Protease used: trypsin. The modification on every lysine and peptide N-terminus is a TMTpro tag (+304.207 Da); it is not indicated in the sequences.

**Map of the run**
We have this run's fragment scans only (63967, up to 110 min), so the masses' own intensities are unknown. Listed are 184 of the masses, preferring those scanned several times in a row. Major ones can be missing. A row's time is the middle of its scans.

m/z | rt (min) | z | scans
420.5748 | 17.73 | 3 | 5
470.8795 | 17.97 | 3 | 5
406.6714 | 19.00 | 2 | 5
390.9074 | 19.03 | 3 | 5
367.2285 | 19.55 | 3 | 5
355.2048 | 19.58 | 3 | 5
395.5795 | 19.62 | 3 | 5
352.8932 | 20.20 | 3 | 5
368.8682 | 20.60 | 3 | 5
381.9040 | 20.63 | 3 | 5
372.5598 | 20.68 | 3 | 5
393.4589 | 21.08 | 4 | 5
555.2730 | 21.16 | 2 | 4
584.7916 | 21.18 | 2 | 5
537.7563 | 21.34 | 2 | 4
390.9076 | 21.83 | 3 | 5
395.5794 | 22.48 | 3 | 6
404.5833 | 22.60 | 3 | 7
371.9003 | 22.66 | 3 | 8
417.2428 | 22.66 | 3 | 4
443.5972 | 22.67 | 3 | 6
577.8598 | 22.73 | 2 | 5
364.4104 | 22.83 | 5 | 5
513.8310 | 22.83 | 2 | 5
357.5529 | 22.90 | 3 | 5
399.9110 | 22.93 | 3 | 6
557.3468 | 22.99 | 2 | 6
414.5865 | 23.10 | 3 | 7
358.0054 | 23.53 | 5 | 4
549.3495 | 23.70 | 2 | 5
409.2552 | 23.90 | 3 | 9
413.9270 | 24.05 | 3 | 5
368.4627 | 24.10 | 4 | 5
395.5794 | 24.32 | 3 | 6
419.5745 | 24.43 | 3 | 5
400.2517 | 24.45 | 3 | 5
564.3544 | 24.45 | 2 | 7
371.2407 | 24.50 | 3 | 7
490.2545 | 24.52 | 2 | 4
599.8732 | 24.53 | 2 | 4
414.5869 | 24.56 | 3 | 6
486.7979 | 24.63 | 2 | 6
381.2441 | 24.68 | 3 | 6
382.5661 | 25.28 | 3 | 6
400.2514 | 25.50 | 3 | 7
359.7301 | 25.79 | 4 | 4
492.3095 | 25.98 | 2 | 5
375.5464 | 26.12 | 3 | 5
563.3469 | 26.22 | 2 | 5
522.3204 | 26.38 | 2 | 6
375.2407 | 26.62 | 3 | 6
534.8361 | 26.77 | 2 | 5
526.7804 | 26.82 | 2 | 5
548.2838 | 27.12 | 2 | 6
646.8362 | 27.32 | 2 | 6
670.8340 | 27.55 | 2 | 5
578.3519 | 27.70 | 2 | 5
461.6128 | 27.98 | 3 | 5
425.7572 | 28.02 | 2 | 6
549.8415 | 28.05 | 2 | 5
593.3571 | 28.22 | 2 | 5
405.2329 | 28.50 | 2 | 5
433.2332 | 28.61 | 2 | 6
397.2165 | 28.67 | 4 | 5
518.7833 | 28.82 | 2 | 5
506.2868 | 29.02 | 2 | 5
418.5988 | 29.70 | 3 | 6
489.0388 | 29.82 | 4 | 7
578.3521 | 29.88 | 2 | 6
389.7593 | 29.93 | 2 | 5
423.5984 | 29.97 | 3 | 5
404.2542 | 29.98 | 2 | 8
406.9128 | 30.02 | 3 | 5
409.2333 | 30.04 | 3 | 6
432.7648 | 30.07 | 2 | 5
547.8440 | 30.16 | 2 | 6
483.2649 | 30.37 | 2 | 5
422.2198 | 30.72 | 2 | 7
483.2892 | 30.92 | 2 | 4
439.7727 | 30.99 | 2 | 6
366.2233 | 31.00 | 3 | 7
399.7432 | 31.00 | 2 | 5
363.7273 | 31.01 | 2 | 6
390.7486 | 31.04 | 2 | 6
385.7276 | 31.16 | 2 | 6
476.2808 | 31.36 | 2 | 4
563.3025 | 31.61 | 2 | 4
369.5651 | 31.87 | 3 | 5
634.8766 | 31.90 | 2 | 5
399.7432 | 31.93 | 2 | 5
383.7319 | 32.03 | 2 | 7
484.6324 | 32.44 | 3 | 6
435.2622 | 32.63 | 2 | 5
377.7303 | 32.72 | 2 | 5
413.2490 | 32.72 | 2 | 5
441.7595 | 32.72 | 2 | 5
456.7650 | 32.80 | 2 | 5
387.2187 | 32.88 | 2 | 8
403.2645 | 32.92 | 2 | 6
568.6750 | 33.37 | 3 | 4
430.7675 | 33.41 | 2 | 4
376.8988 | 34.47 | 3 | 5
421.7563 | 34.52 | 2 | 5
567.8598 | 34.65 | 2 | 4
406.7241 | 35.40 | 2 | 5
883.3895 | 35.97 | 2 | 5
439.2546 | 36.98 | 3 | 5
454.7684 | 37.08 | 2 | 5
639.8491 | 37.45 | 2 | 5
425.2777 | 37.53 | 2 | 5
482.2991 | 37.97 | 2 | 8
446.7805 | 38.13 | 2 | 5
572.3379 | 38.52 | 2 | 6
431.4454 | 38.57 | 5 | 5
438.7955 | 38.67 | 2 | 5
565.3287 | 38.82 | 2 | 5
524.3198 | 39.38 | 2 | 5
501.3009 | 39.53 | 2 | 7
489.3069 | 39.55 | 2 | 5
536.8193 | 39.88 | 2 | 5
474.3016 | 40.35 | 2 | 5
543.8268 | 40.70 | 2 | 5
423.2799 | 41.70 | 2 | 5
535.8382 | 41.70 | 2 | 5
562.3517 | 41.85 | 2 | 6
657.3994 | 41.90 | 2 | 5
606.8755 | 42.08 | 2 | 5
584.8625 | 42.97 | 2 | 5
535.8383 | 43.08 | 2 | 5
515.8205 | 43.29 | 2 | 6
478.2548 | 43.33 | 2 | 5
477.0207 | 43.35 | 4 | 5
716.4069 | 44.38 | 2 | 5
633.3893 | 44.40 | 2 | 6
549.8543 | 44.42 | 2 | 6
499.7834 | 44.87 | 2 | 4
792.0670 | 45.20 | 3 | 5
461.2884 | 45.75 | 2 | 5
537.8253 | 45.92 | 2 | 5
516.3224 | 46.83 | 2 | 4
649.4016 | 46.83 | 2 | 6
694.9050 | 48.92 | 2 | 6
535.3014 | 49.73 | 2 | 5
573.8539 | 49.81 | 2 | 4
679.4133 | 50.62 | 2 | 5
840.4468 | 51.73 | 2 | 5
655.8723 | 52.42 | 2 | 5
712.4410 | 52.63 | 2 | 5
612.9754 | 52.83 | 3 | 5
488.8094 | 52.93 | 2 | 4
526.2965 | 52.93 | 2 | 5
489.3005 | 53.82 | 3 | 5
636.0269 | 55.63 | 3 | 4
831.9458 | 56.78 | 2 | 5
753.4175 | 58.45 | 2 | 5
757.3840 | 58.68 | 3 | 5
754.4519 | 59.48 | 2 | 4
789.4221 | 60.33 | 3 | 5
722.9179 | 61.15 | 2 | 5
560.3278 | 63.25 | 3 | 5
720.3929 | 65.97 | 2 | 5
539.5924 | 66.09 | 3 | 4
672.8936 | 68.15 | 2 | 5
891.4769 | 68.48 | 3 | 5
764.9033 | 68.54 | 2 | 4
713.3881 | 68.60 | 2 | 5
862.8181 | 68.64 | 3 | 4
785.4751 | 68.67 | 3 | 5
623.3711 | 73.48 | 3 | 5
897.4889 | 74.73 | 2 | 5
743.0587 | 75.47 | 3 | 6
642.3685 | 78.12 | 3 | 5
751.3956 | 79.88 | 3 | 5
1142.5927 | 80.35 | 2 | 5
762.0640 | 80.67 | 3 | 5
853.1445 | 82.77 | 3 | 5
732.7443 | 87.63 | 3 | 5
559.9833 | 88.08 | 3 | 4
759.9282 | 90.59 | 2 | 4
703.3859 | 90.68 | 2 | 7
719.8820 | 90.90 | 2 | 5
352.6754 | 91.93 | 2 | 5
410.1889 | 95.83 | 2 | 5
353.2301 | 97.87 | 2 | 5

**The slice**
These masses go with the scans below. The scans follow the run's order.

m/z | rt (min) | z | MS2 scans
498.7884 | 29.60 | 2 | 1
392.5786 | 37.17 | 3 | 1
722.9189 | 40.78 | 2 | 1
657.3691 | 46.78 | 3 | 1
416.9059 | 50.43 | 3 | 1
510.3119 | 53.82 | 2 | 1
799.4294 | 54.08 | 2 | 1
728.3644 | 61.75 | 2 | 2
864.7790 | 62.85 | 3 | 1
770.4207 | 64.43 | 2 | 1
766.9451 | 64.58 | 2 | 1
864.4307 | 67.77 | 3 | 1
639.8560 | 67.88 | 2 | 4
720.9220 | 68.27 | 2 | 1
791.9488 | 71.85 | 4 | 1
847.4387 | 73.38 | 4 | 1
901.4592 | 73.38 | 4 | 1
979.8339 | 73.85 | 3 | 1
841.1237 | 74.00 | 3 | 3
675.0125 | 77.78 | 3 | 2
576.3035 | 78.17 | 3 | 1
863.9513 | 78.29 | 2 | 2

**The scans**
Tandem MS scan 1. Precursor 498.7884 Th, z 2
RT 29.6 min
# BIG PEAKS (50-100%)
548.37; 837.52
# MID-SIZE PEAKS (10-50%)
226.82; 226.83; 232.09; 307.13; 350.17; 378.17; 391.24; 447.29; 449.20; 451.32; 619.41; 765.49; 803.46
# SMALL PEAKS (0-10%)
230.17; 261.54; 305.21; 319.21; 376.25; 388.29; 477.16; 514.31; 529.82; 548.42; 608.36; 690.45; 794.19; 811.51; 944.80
Fragment matches: none
Top hit: unassigned

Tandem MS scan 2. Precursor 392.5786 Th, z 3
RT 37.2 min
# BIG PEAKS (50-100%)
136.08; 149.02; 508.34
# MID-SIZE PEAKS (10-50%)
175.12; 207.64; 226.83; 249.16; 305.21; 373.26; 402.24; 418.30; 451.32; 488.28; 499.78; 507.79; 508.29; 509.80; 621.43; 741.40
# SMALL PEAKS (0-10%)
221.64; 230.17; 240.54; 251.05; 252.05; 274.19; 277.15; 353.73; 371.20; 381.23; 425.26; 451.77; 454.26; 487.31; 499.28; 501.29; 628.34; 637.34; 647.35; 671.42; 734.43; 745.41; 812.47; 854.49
Fragment matches: [(175.12, "y1 +R"), (274.19, "y2 +V"), (373.26, "y3 +V"), (488.28, "y4 +D"), (418.30, "b1 +L"), (402.24, "b4 2+ +NRD"), (451.77, "b5 2+ +V"), (741.40, "y6-NH3"), (371.20, "y6-NH3 2+"), (671.42, "b3-NH3"), (305.21, "cleaved tag")]
Top hit: LNRDVVR
Probability correct: 85%
Alternative assignments: other, 15%

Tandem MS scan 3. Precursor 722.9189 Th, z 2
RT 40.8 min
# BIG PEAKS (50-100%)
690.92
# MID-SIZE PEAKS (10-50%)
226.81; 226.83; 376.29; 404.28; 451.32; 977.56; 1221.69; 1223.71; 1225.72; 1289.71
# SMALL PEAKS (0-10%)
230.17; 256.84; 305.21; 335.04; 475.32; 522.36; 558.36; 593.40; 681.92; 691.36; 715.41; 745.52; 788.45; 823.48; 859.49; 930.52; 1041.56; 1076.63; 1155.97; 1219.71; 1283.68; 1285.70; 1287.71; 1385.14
Fragment matches: [(451.32, "y1 +K"), (522.36, "y2 +A"), (593.40, "y3 +A"), (823.48, "y5 +TE"), (1041.56, "y7 +AM(ox)"), (404.28, "b1 +V"), (475.32, "b2 +A"), (977.56, "y7-CH4SO"), (558.36, "b3-CH4SO"), (788.45, "b5-CH4SO"), (859.49, "b6-CH4SO"), (930.52, "b7-CH4SO"), (376.29, "a1"), (690.92, "parent-CH4SO 2+"), (305.21, "cleaved tag")]
Top hit: VAM(ox)TEAAK
Probability correct: 99%

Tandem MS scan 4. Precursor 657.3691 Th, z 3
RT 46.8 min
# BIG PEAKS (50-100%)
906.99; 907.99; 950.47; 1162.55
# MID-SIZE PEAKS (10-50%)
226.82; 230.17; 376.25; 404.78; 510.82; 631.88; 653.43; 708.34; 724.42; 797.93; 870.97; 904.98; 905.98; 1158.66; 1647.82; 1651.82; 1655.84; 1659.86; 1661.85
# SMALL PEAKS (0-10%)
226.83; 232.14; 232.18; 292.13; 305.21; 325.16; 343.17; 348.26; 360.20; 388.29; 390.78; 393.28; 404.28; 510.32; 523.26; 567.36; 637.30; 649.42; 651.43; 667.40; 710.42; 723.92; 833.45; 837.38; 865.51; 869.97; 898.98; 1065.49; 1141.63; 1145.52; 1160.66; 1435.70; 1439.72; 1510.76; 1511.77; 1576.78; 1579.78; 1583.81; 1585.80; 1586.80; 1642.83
Fragment matches: [(232.14, "y2 +GR"), (360.20, "y3 +Q"), (523.26, "y4 +Y"), (637.30, "y5 +N"), (708.34, "y6 +A"), (837.38, "y7 +E"), (950.47, "y8 +I"), (1065.49, "y9 +D"), (1162.55, "y10 +P"), (797.93, "y11 2+ +K"), (376.25, "b1 +A"), (404.78, "b2 2+ +K"), (510.82, "b4 2+ +PD"), (567.36, "b5 2+ +I"), (631.88, "b6 2+ +E"), (667.40, "b7 2+ +A"), (724.42, "b8 2+ +N"), (343.17, "y3-NH3"), (1145.52, "y10-NH3"), (348.26, "a1"), (305.21, "cleaved tag")]
Top hit: AKPDIEANYQGR
Probability correct: 99%

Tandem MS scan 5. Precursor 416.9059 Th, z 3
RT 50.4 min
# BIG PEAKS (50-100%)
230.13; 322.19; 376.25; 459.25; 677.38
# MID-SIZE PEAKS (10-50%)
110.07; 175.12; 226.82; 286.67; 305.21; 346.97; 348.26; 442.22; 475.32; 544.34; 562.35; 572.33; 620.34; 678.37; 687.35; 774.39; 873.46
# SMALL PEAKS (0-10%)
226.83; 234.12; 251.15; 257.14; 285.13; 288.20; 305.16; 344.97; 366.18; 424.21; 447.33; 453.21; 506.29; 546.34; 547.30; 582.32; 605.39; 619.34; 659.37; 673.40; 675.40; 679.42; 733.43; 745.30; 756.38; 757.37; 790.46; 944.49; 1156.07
Fragment matches: [(175.12, "y1 +R"), (322.19, "y2 +F"), (459.25, "y3 +H"), (230.13, "y3 2+"), (572.33, "y4 +I"), (286.67, "y4 2+"), (687.35, "y5 +D"), (774.39, "y6 +S"), (873.46, "y7 +V"), (376.25, "b1 +A"), (475.32, "b2 +V"), (562.35, "b3 +S"), (677.38, "b4 +D"), (790.46, "b5 +I"), (305.16, "y2-NH3"), (442.22, "y3-NH3"), (756.38, "y6-H2O"), (757.37, "y6-NH3"), (544.34, "b3-H2O"), (659.37, "b4-H2O"), (348.26, "a1"), (447.33, "a2"), (251.15, "internal IH"), (257.14, "internal HF-CO"), (285.13, "internal HF"), (366.18, "internal DIH"), (453.21, "internal SDIH"), (110.07, "immonium H"), (305.21, "cleaved tag")]
Top hit: AVSDIHFR
Probability correct: 99%

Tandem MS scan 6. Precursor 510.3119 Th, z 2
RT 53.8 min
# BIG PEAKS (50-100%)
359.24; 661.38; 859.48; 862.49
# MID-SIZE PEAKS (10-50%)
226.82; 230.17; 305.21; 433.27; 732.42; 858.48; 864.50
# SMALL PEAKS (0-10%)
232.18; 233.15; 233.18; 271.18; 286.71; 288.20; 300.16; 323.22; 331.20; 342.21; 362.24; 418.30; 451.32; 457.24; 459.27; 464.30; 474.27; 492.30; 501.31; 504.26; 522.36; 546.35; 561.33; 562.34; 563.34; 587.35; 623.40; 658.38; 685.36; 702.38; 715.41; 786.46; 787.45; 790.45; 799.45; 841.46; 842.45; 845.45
Fragment matches: [(288.20, "y2 +LR"), (359.24, "y3 +A"), (474.27, "y4 +D"), (587.35, "y5 +L"), (658.38, "y6 +A"), (362.24, "b1 +G"), (433.27, "b2 +A"), (546.35, "b3 +L"), (661.38, "b4 +D"), (732.42, "b5 +A"), (271.18, "y2-NH3"), (342.21, "y3-NH3"), (457.24, "y4-NH3"), (501.31, "parent-H2O 2+"), (300.16, "internal ALD"), (305.21, "cleaved tag")]
Top hit: GALDALR
Probability correct: 98%

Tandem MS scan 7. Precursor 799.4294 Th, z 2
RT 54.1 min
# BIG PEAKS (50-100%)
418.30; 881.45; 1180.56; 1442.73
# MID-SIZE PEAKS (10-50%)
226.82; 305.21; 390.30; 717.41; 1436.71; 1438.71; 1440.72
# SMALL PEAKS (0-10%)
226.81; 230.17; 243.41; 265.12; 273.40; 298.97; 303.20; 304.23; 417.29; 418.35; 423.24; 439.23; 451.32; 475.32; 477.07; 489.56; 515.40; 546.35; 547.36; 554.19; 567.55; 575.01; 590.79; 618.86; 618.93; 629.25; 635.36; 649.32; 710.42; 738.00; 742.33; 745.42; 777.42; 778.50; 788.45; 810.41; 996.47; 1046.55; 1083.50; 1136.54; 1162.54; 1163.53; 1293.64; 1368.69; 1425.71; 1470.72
Fragment matches: [(439.23, "y3 +TYR"), (810.41, "y7"), (881.45, "y8 +A"), (996.47, "y9 +D"), (1083.50, "y10 +S"), (1180.56, "y11 +P"), (590.79, "y11 2+"), (418.30, "b1 +L"), (717.41, "b4 +PSD"), (788.45, "b5 +A"), (1046.55, "b8 +GSN"), (649.32, "y5-NH3"), (1162.54, "y11-H2O"), (1163.53, "y11-NH3"), (390.30, "a1"), (265.12, "internal TY"), (305.21, "cleaved tag")]
Top hit: LPSDAGSNITYR
Probability correct: 99%

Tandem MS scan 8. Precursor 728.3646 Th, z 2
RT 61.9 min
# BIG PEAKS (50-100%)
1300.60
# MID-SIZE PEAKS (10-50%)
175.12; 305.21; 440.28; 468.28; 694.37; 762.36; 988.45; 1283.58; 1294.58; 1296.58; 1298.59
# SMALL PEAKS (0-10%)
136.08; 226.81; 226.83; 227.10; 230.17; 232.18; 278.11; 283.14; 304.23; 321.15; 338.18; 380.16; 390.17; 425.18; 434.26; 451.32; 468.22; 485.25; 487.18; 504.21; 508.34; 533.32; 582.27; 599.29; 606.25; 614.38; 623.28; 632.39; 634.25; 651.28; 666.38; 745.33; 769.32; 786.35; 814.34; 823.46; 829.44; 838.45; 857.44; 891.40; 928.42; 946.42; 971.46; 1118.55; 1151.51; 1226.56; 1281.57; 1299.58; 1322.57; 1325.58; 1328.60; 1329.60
Fragment matches: [(175.12, "y1 +R"), (338.18, "y2 +Y"), (485.25, "y3 +F"), (599.29, "y4 +N"), (762.36, "y5 +Y"), (891.40, "y6 +E"), (988.45, "y7 +P"), (468.28, "b1 +Y"), (694.37, "b3 +PE"), (857.44, "b4 +Y"), (1118.55, "b6 +NF"), (321.15, "y2-NH3"), (468.22, "y3-NH3"), (582.27, "y4-NH3"), (745.33, "y5-NH3"), (440.28, "a1"), (666.38, "a3"), (829.44, "a4"), (390.17, "internal PEY"), (425.18, "internal YNF"), (504.21, "internal PEYN"), (651.28, "internal PEYNF"), (814.34, "internal PEYNFY"), (136.08, "immonium Y"), (305.21, "cleaved tag")]
Top hit: YPEYNFYR
Probability correct: 99%

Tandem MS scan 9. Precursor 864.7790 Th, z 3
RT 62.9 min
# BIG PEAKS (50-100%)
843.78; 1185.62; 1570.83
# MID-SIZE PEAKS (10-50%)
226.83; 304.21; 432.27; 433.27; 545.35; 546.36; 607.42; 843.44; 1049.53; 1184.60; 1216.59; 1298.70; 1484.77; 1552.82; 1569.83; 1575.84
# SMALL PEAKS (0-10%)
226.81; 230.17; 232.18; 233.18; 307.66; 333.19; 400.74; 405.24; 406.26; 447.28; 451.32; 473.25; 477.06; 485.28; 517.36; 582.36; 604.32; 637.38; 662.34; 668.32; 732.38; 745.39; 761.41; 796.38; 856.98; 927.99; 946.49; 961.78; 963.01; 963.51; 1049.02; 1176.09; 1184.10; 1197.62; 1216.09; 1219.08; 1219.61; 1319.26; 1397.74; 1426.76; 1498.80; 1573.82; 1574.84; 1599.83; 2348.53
Fragment matches: [(607.42, "y2 +KR"), (304.21, "y2 2+"), (405.24, "y4 2+ +SD"), (1197.62, "y7 +SWD"), (1397.74, "y9 +SL"), (1484.77, "y10 +S"), (963.01, "y15 2+"), (406.26, "b1 +T"), (668.32, "b3 +M(ox)D"), (796.38, "b5 +AG"), (604.32, "b3-CH4SO"), (732.38, "b5-CH4SO"), (843.44, "parent-CH4SO 3+"), (843.78, "parent-CH4SO 3+ M+1"), (963.51, "y15 2+ M+1")]
Top hit: TM(ox)DAGVNVSSLSWDSDKR
Probability correct: 90%

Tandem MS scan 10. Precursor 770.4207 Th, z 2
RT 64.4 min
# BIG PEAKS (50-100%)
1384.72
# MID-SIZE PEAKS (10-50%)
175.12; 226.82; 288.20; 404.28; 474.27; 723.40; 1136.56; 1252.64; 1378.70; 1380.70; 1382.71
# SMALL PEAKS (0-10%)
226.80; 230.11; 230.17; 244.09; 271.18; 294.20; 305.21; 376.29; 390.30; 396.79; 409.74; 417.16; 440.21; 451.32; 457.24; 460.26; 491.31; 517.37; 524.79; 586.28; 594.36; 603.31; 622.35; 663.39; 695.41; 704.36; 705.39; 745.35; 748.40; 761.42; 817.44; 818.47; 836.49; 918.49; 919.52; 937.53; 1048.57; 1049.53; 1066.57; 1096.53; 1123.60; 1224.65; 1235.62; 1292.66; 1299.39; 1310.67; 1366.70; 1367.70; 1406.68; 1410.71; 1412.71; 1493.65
Fragment matches: [(175.12, "y1 +R"), (288.20, "y2 +I"), (474.27, "y4 +GE"), (603.31, "y5 +E"), (704.36, "y6 +T"), (817.44, "y7 +L"), (918.49, "y8 +T"), (1049.53, "y9 +M"), (1136.56, "y10 +S"), (404.28, "b1 +V"), (491.31, "b2 +S"), (622.35, "b3 +M"), (723.40, "b4 +T"), (836.49, "b5 +L"), (937.53, "b6 +T"), (1066.57, "b7 +E"), (1123.60, "b8 +G"), (1252.64, "b9 +E"), (271.18, "y2-NH3"), (457.24, "y4-NH3"), (586.28, "y5-NH3"), (705.39, "b4-H2O"), (818.47, "b5-H2O"), (919.52, "b6-H2O"), (1048.57, "b7-H2O"), (376.29, "a1"), (594.36, "a3"), (695.41, "a4"), (761.42, "parent-H2O 2+"), (417.16, "internal TEGE"), (305.21, "cleaved tag")]
Top hit: VSMTLTEGEIR
Probability correct: 99%

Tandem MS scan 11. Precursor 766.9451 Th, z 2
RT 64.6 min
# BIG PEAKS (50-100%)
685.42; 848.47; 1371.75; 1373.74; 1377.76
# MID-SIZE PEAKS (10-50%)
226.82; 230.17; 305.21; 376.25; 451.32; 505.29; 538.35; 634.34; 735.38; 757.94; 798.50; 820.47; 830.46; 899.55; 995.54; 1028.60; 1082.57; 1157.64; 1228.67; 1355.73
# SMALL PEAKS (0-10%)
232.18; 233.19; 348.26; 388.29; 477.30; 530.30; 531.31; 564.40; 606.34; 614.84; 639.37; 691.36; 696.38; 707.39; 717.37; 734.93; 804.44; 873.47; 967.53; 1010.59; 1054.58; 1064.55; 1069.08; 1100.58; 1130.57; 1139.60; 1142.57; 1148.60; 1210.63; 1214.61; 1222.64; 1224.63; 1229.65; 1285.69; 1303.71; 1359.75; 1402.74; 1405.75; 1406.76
Fragment matches: [(451.32, "y1 +K"), (538.35, "y2 +S"), (685.42, "y3 +F"), (798.50, "y4 +I"), (899.55, "y5 +T"), (1028.60, "y6 +E"), (1157.64, "y7 +E"), (376.25, "b1 +A"), (505.29, "b2 +E"), (634.34, "b3 +E"), (735.38, "b4 +T"), (848.47, "b5 +I"), (995.54, "b6 +F"), (1082.57, "b7 +S"), (1010.59, "y6-H2O"), (717.37, "b4-H2O"), (830.46, "b5-H2O"), (1064.55, "b7-H2O"), (348.26, "a1"), (477.30, "a2"), (606.34, "a3"), (707.39, "a4"), (820.47, "a5"), (1054.58, "a7"), (757.94, "parent-H2O 2+"), (305.21, "cleaved tag")]
Top hit: AEETIFSK
Probability correct: 99%

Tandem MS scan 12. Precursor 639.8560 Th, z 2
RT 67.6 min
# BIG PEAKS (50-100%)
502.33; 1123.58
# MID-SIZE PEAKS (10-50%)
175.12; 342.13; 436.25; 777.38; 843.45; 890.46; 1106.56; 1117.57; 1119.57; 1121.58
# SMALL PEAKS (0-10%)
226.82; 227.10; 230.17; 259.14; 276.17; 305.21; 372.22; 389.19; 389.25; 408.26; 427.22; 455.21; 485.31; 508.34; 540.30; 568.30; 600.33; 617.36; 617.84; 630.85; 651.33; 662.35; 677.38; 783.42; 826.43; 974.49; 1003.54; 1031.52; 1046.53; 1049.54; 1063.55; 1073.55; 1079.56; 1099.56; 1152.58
Fragment matches: [(175.12, "y1 +R"), (276.17, "y2 +T"), (389.25, "y3 +L"), (502.33, "y4 +L"), (617.36, "y5 +D"), (843.45, "y7 +PE"), (436.25, "b1 +M"), (662.35, "b3 +PE"), (777.38, "b4 +D"), (890.46, "b5 +L"), (1003.54, "b6 +L"), (259.14, "y2-NH3"), (372.22, "y3-NH3"), (485.31, "y4-NH3"), (600.33, "y5-NH3"), (826.43, "y7-NH3"), (408.26, "a1"), (630.85, "parent-H2O 2+"), (227.10, "internal PE"), (342.13, "internal PED"), (455.21, "internal PEDL"), (568.30, "internal PEDLL"), (305.21, "cleaved tag")]
Top hit: MPEDLLTR
Probability correct: 99%

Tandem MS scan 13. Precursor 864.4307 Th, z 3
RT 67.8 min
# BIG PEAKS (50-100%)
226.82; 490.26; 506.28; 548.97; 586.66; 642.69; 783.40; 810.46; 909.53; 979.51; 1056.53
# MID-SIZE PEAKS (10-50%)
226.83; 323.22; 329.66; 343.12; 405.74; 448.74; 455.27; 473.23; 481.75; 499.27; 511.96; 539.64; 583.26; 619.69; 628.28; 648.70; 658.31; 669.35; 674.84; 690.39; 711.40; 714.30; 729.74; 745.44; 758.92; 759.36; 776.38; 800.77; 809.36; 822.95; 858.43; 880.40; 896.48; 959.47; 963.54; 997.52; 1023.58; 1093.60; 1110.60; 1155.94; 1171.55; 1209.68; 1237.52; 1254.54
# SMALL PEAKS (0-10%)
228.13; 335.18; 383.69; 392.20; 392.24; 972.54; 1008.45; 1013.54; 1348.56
Fragment matches: [(583.26, "y6"), (714.30, "y7 +M"), (1254.54, "y13"), (392.24, "b1 +S"), (506.28, "b2 +N"), (669.35, "b3 +Y"), (783.40, "b4 +N"), (896.48, "b5 +L"), (997.52, "b6 +T"), (1110.60, "b7 +I"), (1209.68, "b8 +V"), (1237.52, "y13-NH3"), (979.51, "b6-H2O"), (858.43, "parent-H2O 3+")]
Top hit: SNYNLTIVQPGASEVMHAQGGN
Probability correct: 99%

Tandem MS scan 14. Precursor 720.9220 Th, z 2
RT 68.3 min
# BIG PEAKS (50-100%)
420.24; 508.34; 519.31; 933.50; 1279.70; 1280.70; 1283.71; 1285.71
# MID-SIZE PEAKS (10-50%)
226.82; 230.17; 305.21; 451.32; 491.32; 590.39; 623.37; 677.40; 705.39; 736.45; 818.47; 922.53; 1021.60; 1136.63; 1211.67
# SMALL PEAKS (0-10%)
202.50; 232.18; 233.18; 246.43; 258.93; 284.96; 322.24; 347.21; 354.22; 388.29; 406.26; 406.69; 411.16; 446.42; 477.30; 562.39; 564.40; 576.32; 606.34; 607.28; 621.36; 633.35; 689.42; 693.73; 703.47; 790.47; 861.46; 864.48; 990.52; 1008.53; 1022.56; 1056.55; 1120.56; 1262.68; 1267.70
Fragment matches: [(451.32, "y1 +K"), (508.34, "y2 +G"), (623.37, "y3 +D"), (736.45, "y4 +L"), (922.53, "y5 +W"), (1021.60, "y6 +V"), (420.24, "b1 +D"), (519.31, "b2 +V"), (705.39, "b3 +W"), (818.47, "b4 +L"), (933.50, "b5 +D"), (990.52, "b6 +G"), (606.34, "y3-NH3"), (491.32, "a2"), (677.40, "a3"), (790.47, "a4"), (305.21, "cleaved tag")]
Top hit: DVWLDGK
Probability correct: 99%

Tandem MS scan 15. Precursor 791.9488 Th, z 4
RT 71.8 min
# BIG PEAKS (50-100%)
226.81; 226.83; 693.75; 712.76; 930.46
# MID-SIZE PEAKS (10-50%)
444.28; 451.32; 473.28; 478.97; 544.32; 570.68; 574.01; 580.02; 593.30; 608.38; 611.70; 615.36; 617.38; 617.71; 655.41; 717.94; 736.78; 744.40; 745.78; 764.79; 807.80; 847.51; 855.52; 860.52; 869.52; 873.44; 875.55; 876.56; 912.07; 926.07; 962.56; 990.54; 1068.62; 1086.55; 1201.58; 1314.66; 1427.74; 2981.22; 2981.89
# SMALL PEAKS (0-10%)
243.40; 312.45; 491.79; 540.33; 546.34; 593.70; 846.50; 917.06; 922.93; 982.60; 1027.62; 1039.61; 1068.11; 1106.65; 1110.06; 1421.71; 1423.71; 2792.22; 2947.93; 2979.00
Fragment matches: [(473.28, "y4"), (544.32, "y5 +A"), (615.36, "y6 +A"), (744.40, "y7 +E"), (873.44, "y8 +E"), (930.46, "y9 +G"), (1086.55, "y11 +GV"), (1201.58, "y12 +D"), (1314.66, "y13 +I"), (1427.74, "y14 +I"), (444.28, "b5 2+"), (717.94, "b7 2+ +KD"), (478.97, "b7 3+"), (546.34, "b9 3+ +TT"), (869.52, "b10 2+ +T"), (580.02, "b10 3+"), (926.07, "b11 2+ +I"), (617.71, "b11 3+"), (982.60, "b12 2+ +I"), (655.41, "b12 3+"), (693.75, "b13 3+ +D"), (1068.62, "b14 2+ +G"), (712.76, "b14 3+"), (745.78, "b15 3+ +V"), (764.79, "b16 3+ +G"), (807.80, "b17 3+ +E"), (860.52, "b10-H2O 2+"), (917.06, "b11-H2O 2+")]
Top hit: RVVIN(deam)KDTTTIIDGVGEEAAIQGR
Probability correct: 95%

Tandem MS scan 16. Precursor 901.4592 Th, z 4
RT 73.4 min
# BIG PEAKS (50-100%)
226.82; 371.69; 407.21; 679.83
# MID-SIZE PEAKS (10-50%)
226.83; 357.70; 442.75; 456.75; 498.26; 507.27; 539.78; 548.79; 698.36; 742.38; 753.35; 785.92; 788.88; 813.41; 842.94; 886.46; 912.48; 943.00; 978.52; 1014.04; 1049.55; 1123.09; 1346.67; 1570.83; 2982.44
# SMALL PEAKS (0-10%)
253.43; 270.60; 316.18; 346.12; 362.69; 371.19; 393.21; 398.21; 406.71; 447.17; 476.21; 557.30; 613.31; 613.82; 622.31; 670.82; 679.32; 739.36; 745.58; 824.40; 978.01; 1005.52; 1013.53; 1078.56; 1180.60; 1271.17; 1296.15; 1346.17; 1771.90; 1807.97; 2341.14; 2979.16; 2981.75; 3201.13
Fragment matches: [(698.36, "y5"), (1570.83, "y10"), (785.92, "y10 2+"), (842.94, "y11 2+ +N"), (1771.90, "y12 +S"), (886.46, "y12 2+"), (943.00, "y13 2+ +I"), (978.52, "y14 2+ +A"), (1014.04, "y15 2+ +A"), (1049.55, "y16 2+ +A"), (1123.09, "y17 2+ +F"), (1180.60, "y18 2+ +D"), (1346.17, "y21 2+ +TTE"), (557.30, "b2 +HD"), (742.38, "b4 +GQ"), (371.69, "b4 2+"), (813.41, "b5 +A"), (407.21, "b5 2+"), (912.48, "b6 +V"), (456.75, "b6 2+"), (1013.53, "b7 +T"), (507.27, "b7 2+"), (622.31, "b9 2+ +TE"), (679.83, "b10 2+ +D"), (753.35, "b11 2+ +F"), (788.88, "b12 2+ +A"), (824.40, "b13 2+ +A"), (1005.52, "y15-NH3 2+"), (362.69, "b4-H2O 2+"), (398.21, "b5-H2O 2+"), (498.26, "b7-H2O 2+"), (548.79, "b8-H2O 2+"), (613.31, "b9-H2O 2+"), (670.82, "b10-H2O 2+"), (346.12, "internal TED"), (447.17, "internal TTED"), (613.82, "b9-H2O 2+ M+1"), (1346.67, "y21 2+ M+1")]
Top hit: HDGQAVTTEDFAAAISNPNNKDFTQFR
Probability correct: 99%

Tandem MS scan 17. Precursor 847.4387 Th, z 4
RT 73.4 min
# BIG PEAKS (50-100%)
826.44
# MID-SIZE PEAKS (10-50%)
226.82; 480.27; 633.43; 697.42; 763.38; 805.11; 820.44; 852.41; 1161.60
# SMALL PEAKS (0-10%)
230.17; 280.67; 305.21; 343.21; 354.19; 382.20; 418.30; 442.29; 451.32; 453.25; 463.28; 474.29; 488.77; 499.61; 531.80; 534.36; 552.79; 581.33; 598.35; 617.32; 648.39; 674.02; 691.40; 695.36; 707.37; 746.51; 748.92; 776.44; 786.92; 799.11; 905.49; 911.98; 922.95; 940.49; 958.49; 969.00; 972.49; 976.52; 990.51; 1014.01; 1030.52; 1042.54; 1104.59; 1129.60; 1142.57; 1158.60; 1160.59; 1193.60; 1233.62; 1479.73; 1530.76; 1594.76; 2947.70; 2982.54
Fragment matches: [(343.21, "y3 +PAR"), (480.27, "y4 +H"), (763.38, "y7 +PAD"), (382.20, "y7 2+"), (990.51, "y9 +NI"), (463.28, "b2 +TG"), (707.37, "b4 +PM(ox)"), (691.40, "b7 2+ +IEK"), (748.92, "b8 2+ +D"), (911.98, "b10 2+ +YY"), (969.00, "b11 2+ +N"), (1042.54, "b12 2+ +F"), (1142.57, "b14 2+ +EA"), (972.49, "y9-H2O"), (305.21, "cleaved tag")]
Top hit: TGPM(ox)IEKDYYNFEALNIPADHPAR
Probability correct: 99%
Apparently also in the isolation window: ITEQEAQEM(ox)VDHLVM(ox)K (3+, m/z 847.78): y1 451.32, y2 598.35, b3 648.39, y3 697.42, b5 905.49, b6 976.52, b7 1104.59, b8 1233.62, b10 1479.73, b11 1594.76

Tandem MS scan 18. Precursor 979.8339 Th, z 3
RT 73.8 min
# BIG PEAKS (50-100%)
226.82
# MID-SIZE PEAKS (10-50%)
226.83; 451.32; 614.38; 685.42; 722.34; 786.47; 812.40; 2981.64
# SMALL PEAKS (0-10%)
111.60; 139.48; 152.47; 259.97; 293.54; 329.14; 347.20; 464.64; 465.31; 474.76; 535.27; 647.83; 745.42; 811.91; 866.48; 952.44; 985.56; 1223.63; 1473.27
Fragment matches: [(451.32, "y1 +K"), (614.38, "y2 +Y"), (685.42, "y3 +A"), (786.47, "y4 +T"), (985.56, "y6 +AQ"), (1223.63, "b8"), (329.14, "internal EQA")]
Top hit: IQM(ox)ATTEQAEQAMQAAQTAYK
Probability correct: 90%

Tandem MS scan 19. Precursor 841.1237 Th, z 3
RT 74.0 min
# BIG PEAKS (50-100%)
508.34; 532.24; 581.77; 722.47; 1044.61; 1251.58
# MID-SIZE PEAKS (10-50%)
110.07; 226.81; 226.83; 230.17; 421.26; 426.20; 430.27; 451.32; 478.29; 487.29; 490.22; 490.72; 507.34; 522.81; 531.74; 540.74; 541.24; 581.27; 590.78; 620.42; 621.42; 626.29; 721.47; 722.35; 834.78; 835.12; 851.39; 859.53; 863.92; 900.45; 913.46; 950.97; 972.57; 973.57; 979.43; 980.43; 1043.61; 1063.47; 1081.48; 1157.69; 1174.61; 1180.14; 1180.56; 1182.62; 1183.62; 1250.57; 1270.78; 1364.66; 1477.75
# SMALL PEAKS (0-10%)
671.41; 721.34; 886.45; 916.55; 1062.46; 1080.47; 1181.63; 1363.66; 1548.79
Fragment matches: [(451.32, "y1 +K"), (508.34, "y2 +G"), (621.42, "y3 +L"), (722.47, "y4 +T"), (859.53, "y5 +H"), (430.27, "y5 2+"), (916.55, "y6 +G"), (973.57, "y7 +G"), (487.29, "y7 2+"), (1044.61, "y8 +A"), (522.81, "y8 2+"), (1157.69, "y9 +I"), (1270.78, "y10 +L"), (671.41, "y11 2+ +A"), (722.35, "b4"), (851.39, "b5 +E"), (980.43, "b6 +E"), (1081.48, "b7 +T"), (1180.56, "b8 +V"), (1251.58, "b9 +A"), (1364.66, "b10 +L"), (1477.75, "b11 +I"), (1548.79, "b12 +A"), (900.45, "b15 2+ +GGH"), (950.97, "b16 2+ +T"), (421.26, "y5-H2O 2+"), (478.29, "y7-H2O 2+"), (1063.47, "b7-H2O"), (835.12, "parent-H2O 3+"), (110.07, "immonium H")]
Top hit: GMNDEETVALIAGGHTLGK
Probability correct: 99%

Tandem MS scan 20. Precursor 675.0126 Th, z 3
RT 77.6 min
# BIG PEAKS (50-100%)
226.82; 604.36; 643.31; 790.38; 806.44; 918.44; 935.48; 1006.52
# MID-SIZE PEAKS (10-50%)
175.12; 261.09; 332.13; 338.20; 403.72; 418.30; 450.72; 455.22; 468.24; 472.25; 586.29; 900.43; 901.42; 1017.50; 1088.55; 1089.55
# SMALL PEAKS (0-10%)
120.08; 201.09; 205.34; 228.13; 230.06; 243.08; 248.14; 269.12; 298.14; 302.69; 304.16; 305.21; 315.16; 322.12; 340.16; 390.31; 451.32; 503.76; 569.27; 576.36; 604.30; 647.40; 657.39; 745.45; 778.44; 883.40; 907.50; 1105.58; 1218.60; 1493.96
Fragment matches: [(175.12, "y1 +R"), (304.16, "y2 +E"), (472.25, "y4 +PA"), (586.29, "y5 +N"), (643.31, "y6 +G"), (790.38, "y7 +F"), (918.44, "y8 +Q"), (1017.50, "y9 +V"), (1088.55, "y10 +A"), (418.30, "b1 +L"), (604.36, "b3 +GE"), (806.44, "b5 +AM"), (935.48, "b6 +Q(deam)"), (1006.52, "b7 +A"), (1105.58, "b8 +V"), (455.22, "y4-NH3"), (569.27, "y5-NH3"), (900.43, "y8-H2O"), (901.42, "y8-NH3"), (450.72, "y8-H2O 2+"), (657.39, "b4-H2O"), (390.31, "a1"), (576.36, "a3"), (778.44, "a5"), (201.09, "internal EA"), (228.13, "internal VQ"), (261.09, "internal MQ(deam)"), (269.12, "internal GNP"), (298.14, "internal PAE"), (332.13, "internal EAM"), (340.16, "internal GNPA"), (120.08, "immonium F"), (305.21, "cleaved tag"), (1089.55, "y10 M+1")]
Top hit: LGEAMQ(deam)AVQFGNPAER
Probability correct: 99%

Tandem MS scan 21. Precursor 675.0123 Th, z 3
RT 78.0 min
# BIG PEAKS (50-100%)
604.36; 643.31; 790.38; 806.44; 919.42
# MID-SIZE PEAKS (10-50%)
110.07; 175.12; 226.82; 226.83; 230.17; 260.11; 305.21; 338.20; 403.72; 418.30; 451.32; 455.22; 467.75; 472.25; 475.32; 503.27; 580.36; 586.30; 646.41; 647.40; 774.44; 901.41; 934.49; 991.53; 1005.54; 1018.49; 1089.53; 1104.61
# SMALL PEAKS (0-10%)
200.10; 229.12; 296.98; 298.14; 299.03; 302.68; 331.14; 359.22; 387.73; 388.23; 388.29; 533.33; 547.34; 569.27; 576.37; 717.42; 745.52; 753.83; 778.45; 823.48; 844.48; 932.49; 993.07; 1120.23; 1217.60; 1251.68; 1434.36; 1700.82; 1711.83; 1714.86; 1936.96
Same precursor as scan 20 and at about the same time. A modification may sit on another residue here, which would move the fragments between the two sites. Recurring here: scan 20's b1, b3, b5, y1, y4, y5, y6 and y7.
Fragment matches: [(175.12, "y1 +R"), (472.25, "y4 +PAE"), (586.30, "y5 +N"), (643.31, "y6 +G"), (790.38, "y7 +F"), (919.42, "y8 +Q(deam)"), (1018.49, "y9 +V"), (1089.53, "y10 +A"), (1217.60, "y11 +Q"), (418.30, "b1 +L"), (475.32, "b2 +G"), (604.36, "b3 +E"), (806.44, "b5 +AM"), (934.49, "b6 +Q"), (1005.54, "b7 +A"), (1104.61, "b8 +V"), (455.22, "y4-NH3"), (569.27, "y5-NH3"), (901.41, "y8-H2O"), (576.37, "a3"), (778.45, "a5"), (200.10, "internal QA"), (229.12, "internal VQ(deam)"), (260.11, "internal MQ"), (298.14, "internal PAE"), (331.14, "internal AMQ"), (305.21, "cleaved tag")]
Top hit: LGEAMQAVQ(deam)FGNPAER
Probability correct: 99%

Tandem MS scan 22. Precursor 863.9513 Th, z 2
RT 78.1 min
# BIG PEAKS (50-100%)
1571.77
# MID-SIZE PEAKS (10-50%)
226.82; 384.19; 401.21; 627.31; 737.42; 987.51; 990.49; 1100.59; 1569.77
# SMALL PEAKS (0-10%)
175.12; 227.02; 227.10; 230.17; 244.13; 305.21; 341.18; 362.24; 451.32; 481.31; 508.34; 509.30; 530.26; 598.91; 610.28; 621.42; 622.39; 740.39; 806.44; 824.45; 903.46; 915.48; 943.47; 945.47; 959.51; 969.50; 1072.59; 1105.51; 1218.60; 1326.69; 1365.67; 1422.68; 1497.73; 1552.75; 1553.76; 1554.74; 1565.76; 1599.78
Fragment matches: [(175.12, "y1 +R"), (401.21, "y3 +PE"), (530.26, "y4 +E"), (627.31, "y5 +P"), (740.39, "y6 +I"), (903.46, "y7 +Y"), (990.49, "y8 +S"), (1105.51, "y9 +D"), (1218.60, "y10 +L"), (1365.67, "y11 +F"), (362.24, "b1 +G"), (509.30, "b2 +F"), (622.39, "b3 +L"), (737.42, "b4 +D"), (824.45, "b5 +S"), (987.51, "b6 +Y"), (1100.59, "b7 +I"), (1326.69, "b9 +PE"), (384.19, "y3-NH3"), (610.28, "y5-NH3"), (806.44, "b5-H2O"), (969.50, "b6-H2O"), (481.31, "a2"), (959.51, "a6"), (1072.59, "a7"), (227.10, "internal PE"), (305.21, "cleaved tag")]
Top hit: GFLDSYIPEPER
Probability correct: 99%

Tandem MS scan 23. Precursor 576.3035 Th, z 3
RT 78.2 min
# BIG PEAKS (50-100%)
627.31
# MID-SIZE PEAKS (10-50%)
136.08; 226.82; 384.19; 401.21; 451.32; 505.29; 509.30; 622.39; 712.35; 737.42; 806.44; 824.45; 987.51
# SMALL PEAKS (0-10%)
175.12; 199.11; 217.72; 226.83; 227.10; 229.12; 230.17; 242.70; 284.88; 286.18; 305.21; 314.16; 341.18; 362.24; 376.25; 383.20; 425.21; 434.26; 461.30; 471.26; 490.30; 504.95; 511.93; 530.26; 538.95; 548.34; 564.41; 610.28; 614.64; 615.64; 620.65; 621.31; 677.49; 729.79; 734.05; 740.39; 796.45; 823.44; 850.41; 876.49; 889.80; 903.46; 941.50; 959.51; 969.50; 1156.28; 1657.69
The same neutral mass as scan 22, in a different charge state and at about the same time. Recurring here: scan 22's b5, b6, y1, y3, y4, y5, y6 and y7.
Fragment matches: [(175.12, "y1 +R"), (401.21, "y3 +PE"), (530.26, "y4 +E"), (627.31, "y5 +P"), (314.16, "y5 2+"), (740.39, "y6 +I"), (903.46, "y7 +Y"), (362.24, "b1 +G"), (509.30, "b2 +F"), (622.39, "b3 +L"), (737.42, "b4 +D"), (824.45, "b5 +S"), (987.51, "b6 +Y"), (383.20, "y3-H2O"), (384.19, "y3-NH3"), (610.28, "y5-NH3"), (806.44, "b5-H2O"), (969.50, "b6-H2O"), (796.45, "a5"), (959.51, "a6"), (199.11, "internal PE-CO"), (227.10, "internal PE"), (229.12, "internal LD"), (136.08, "immonium Y"), (305.21, "cleaved tag")]
Top hit: GFLDSYIPEPER
Probability correct: 99%

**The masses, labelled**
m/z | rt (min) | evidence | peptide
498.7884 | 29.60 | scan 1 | unknown
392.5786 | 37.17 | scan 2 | LNRDVVR
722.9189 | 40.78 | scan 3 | VAM(ox)TEAAK
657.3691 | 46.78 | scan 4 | AKPDIEANYQGR
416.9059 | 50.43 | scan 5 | AVSDIHFR
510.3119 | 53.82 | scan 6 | GALDALR
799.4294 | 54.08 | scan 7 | LPSDAGSNITYR
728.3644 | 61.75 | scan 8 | YPEYNFYR
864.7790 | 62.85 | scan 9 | TM(ox)DAGVNVSSLSWDSDKR
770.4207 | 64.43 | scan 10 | VSMTLTEGEIR
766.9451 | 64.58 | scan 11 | AEETIFSK
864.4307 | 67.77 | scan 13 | SNYNLTIVQPGASEVMHAQGGN
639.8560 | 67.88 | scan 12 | MPEDLLTR
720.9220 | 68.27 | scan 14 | DVWLDGK
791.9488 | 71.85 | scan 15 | RVVIN(deam)KDTTTIIDGVGEEAAIQGR
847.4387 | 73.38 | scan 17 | TGPM(ox)IEKDYYNFEALNIPADHPAR
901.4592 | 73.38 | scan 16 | HDGQAVTTEDFAAAISNPNNKDFTQFR
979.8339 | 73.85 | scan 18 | IQM(ox)ATTEQAEQAMQAAQTAYK
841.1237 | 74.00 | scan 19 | GMNDEETVALIAGGHTLGK
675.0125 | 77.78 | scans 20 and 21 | LGEAMQ(deam)AVQFGNPAER
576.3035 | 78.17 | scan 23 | GFLDSYIPEPER
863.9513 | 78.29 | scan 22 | GFLDSYIPEPER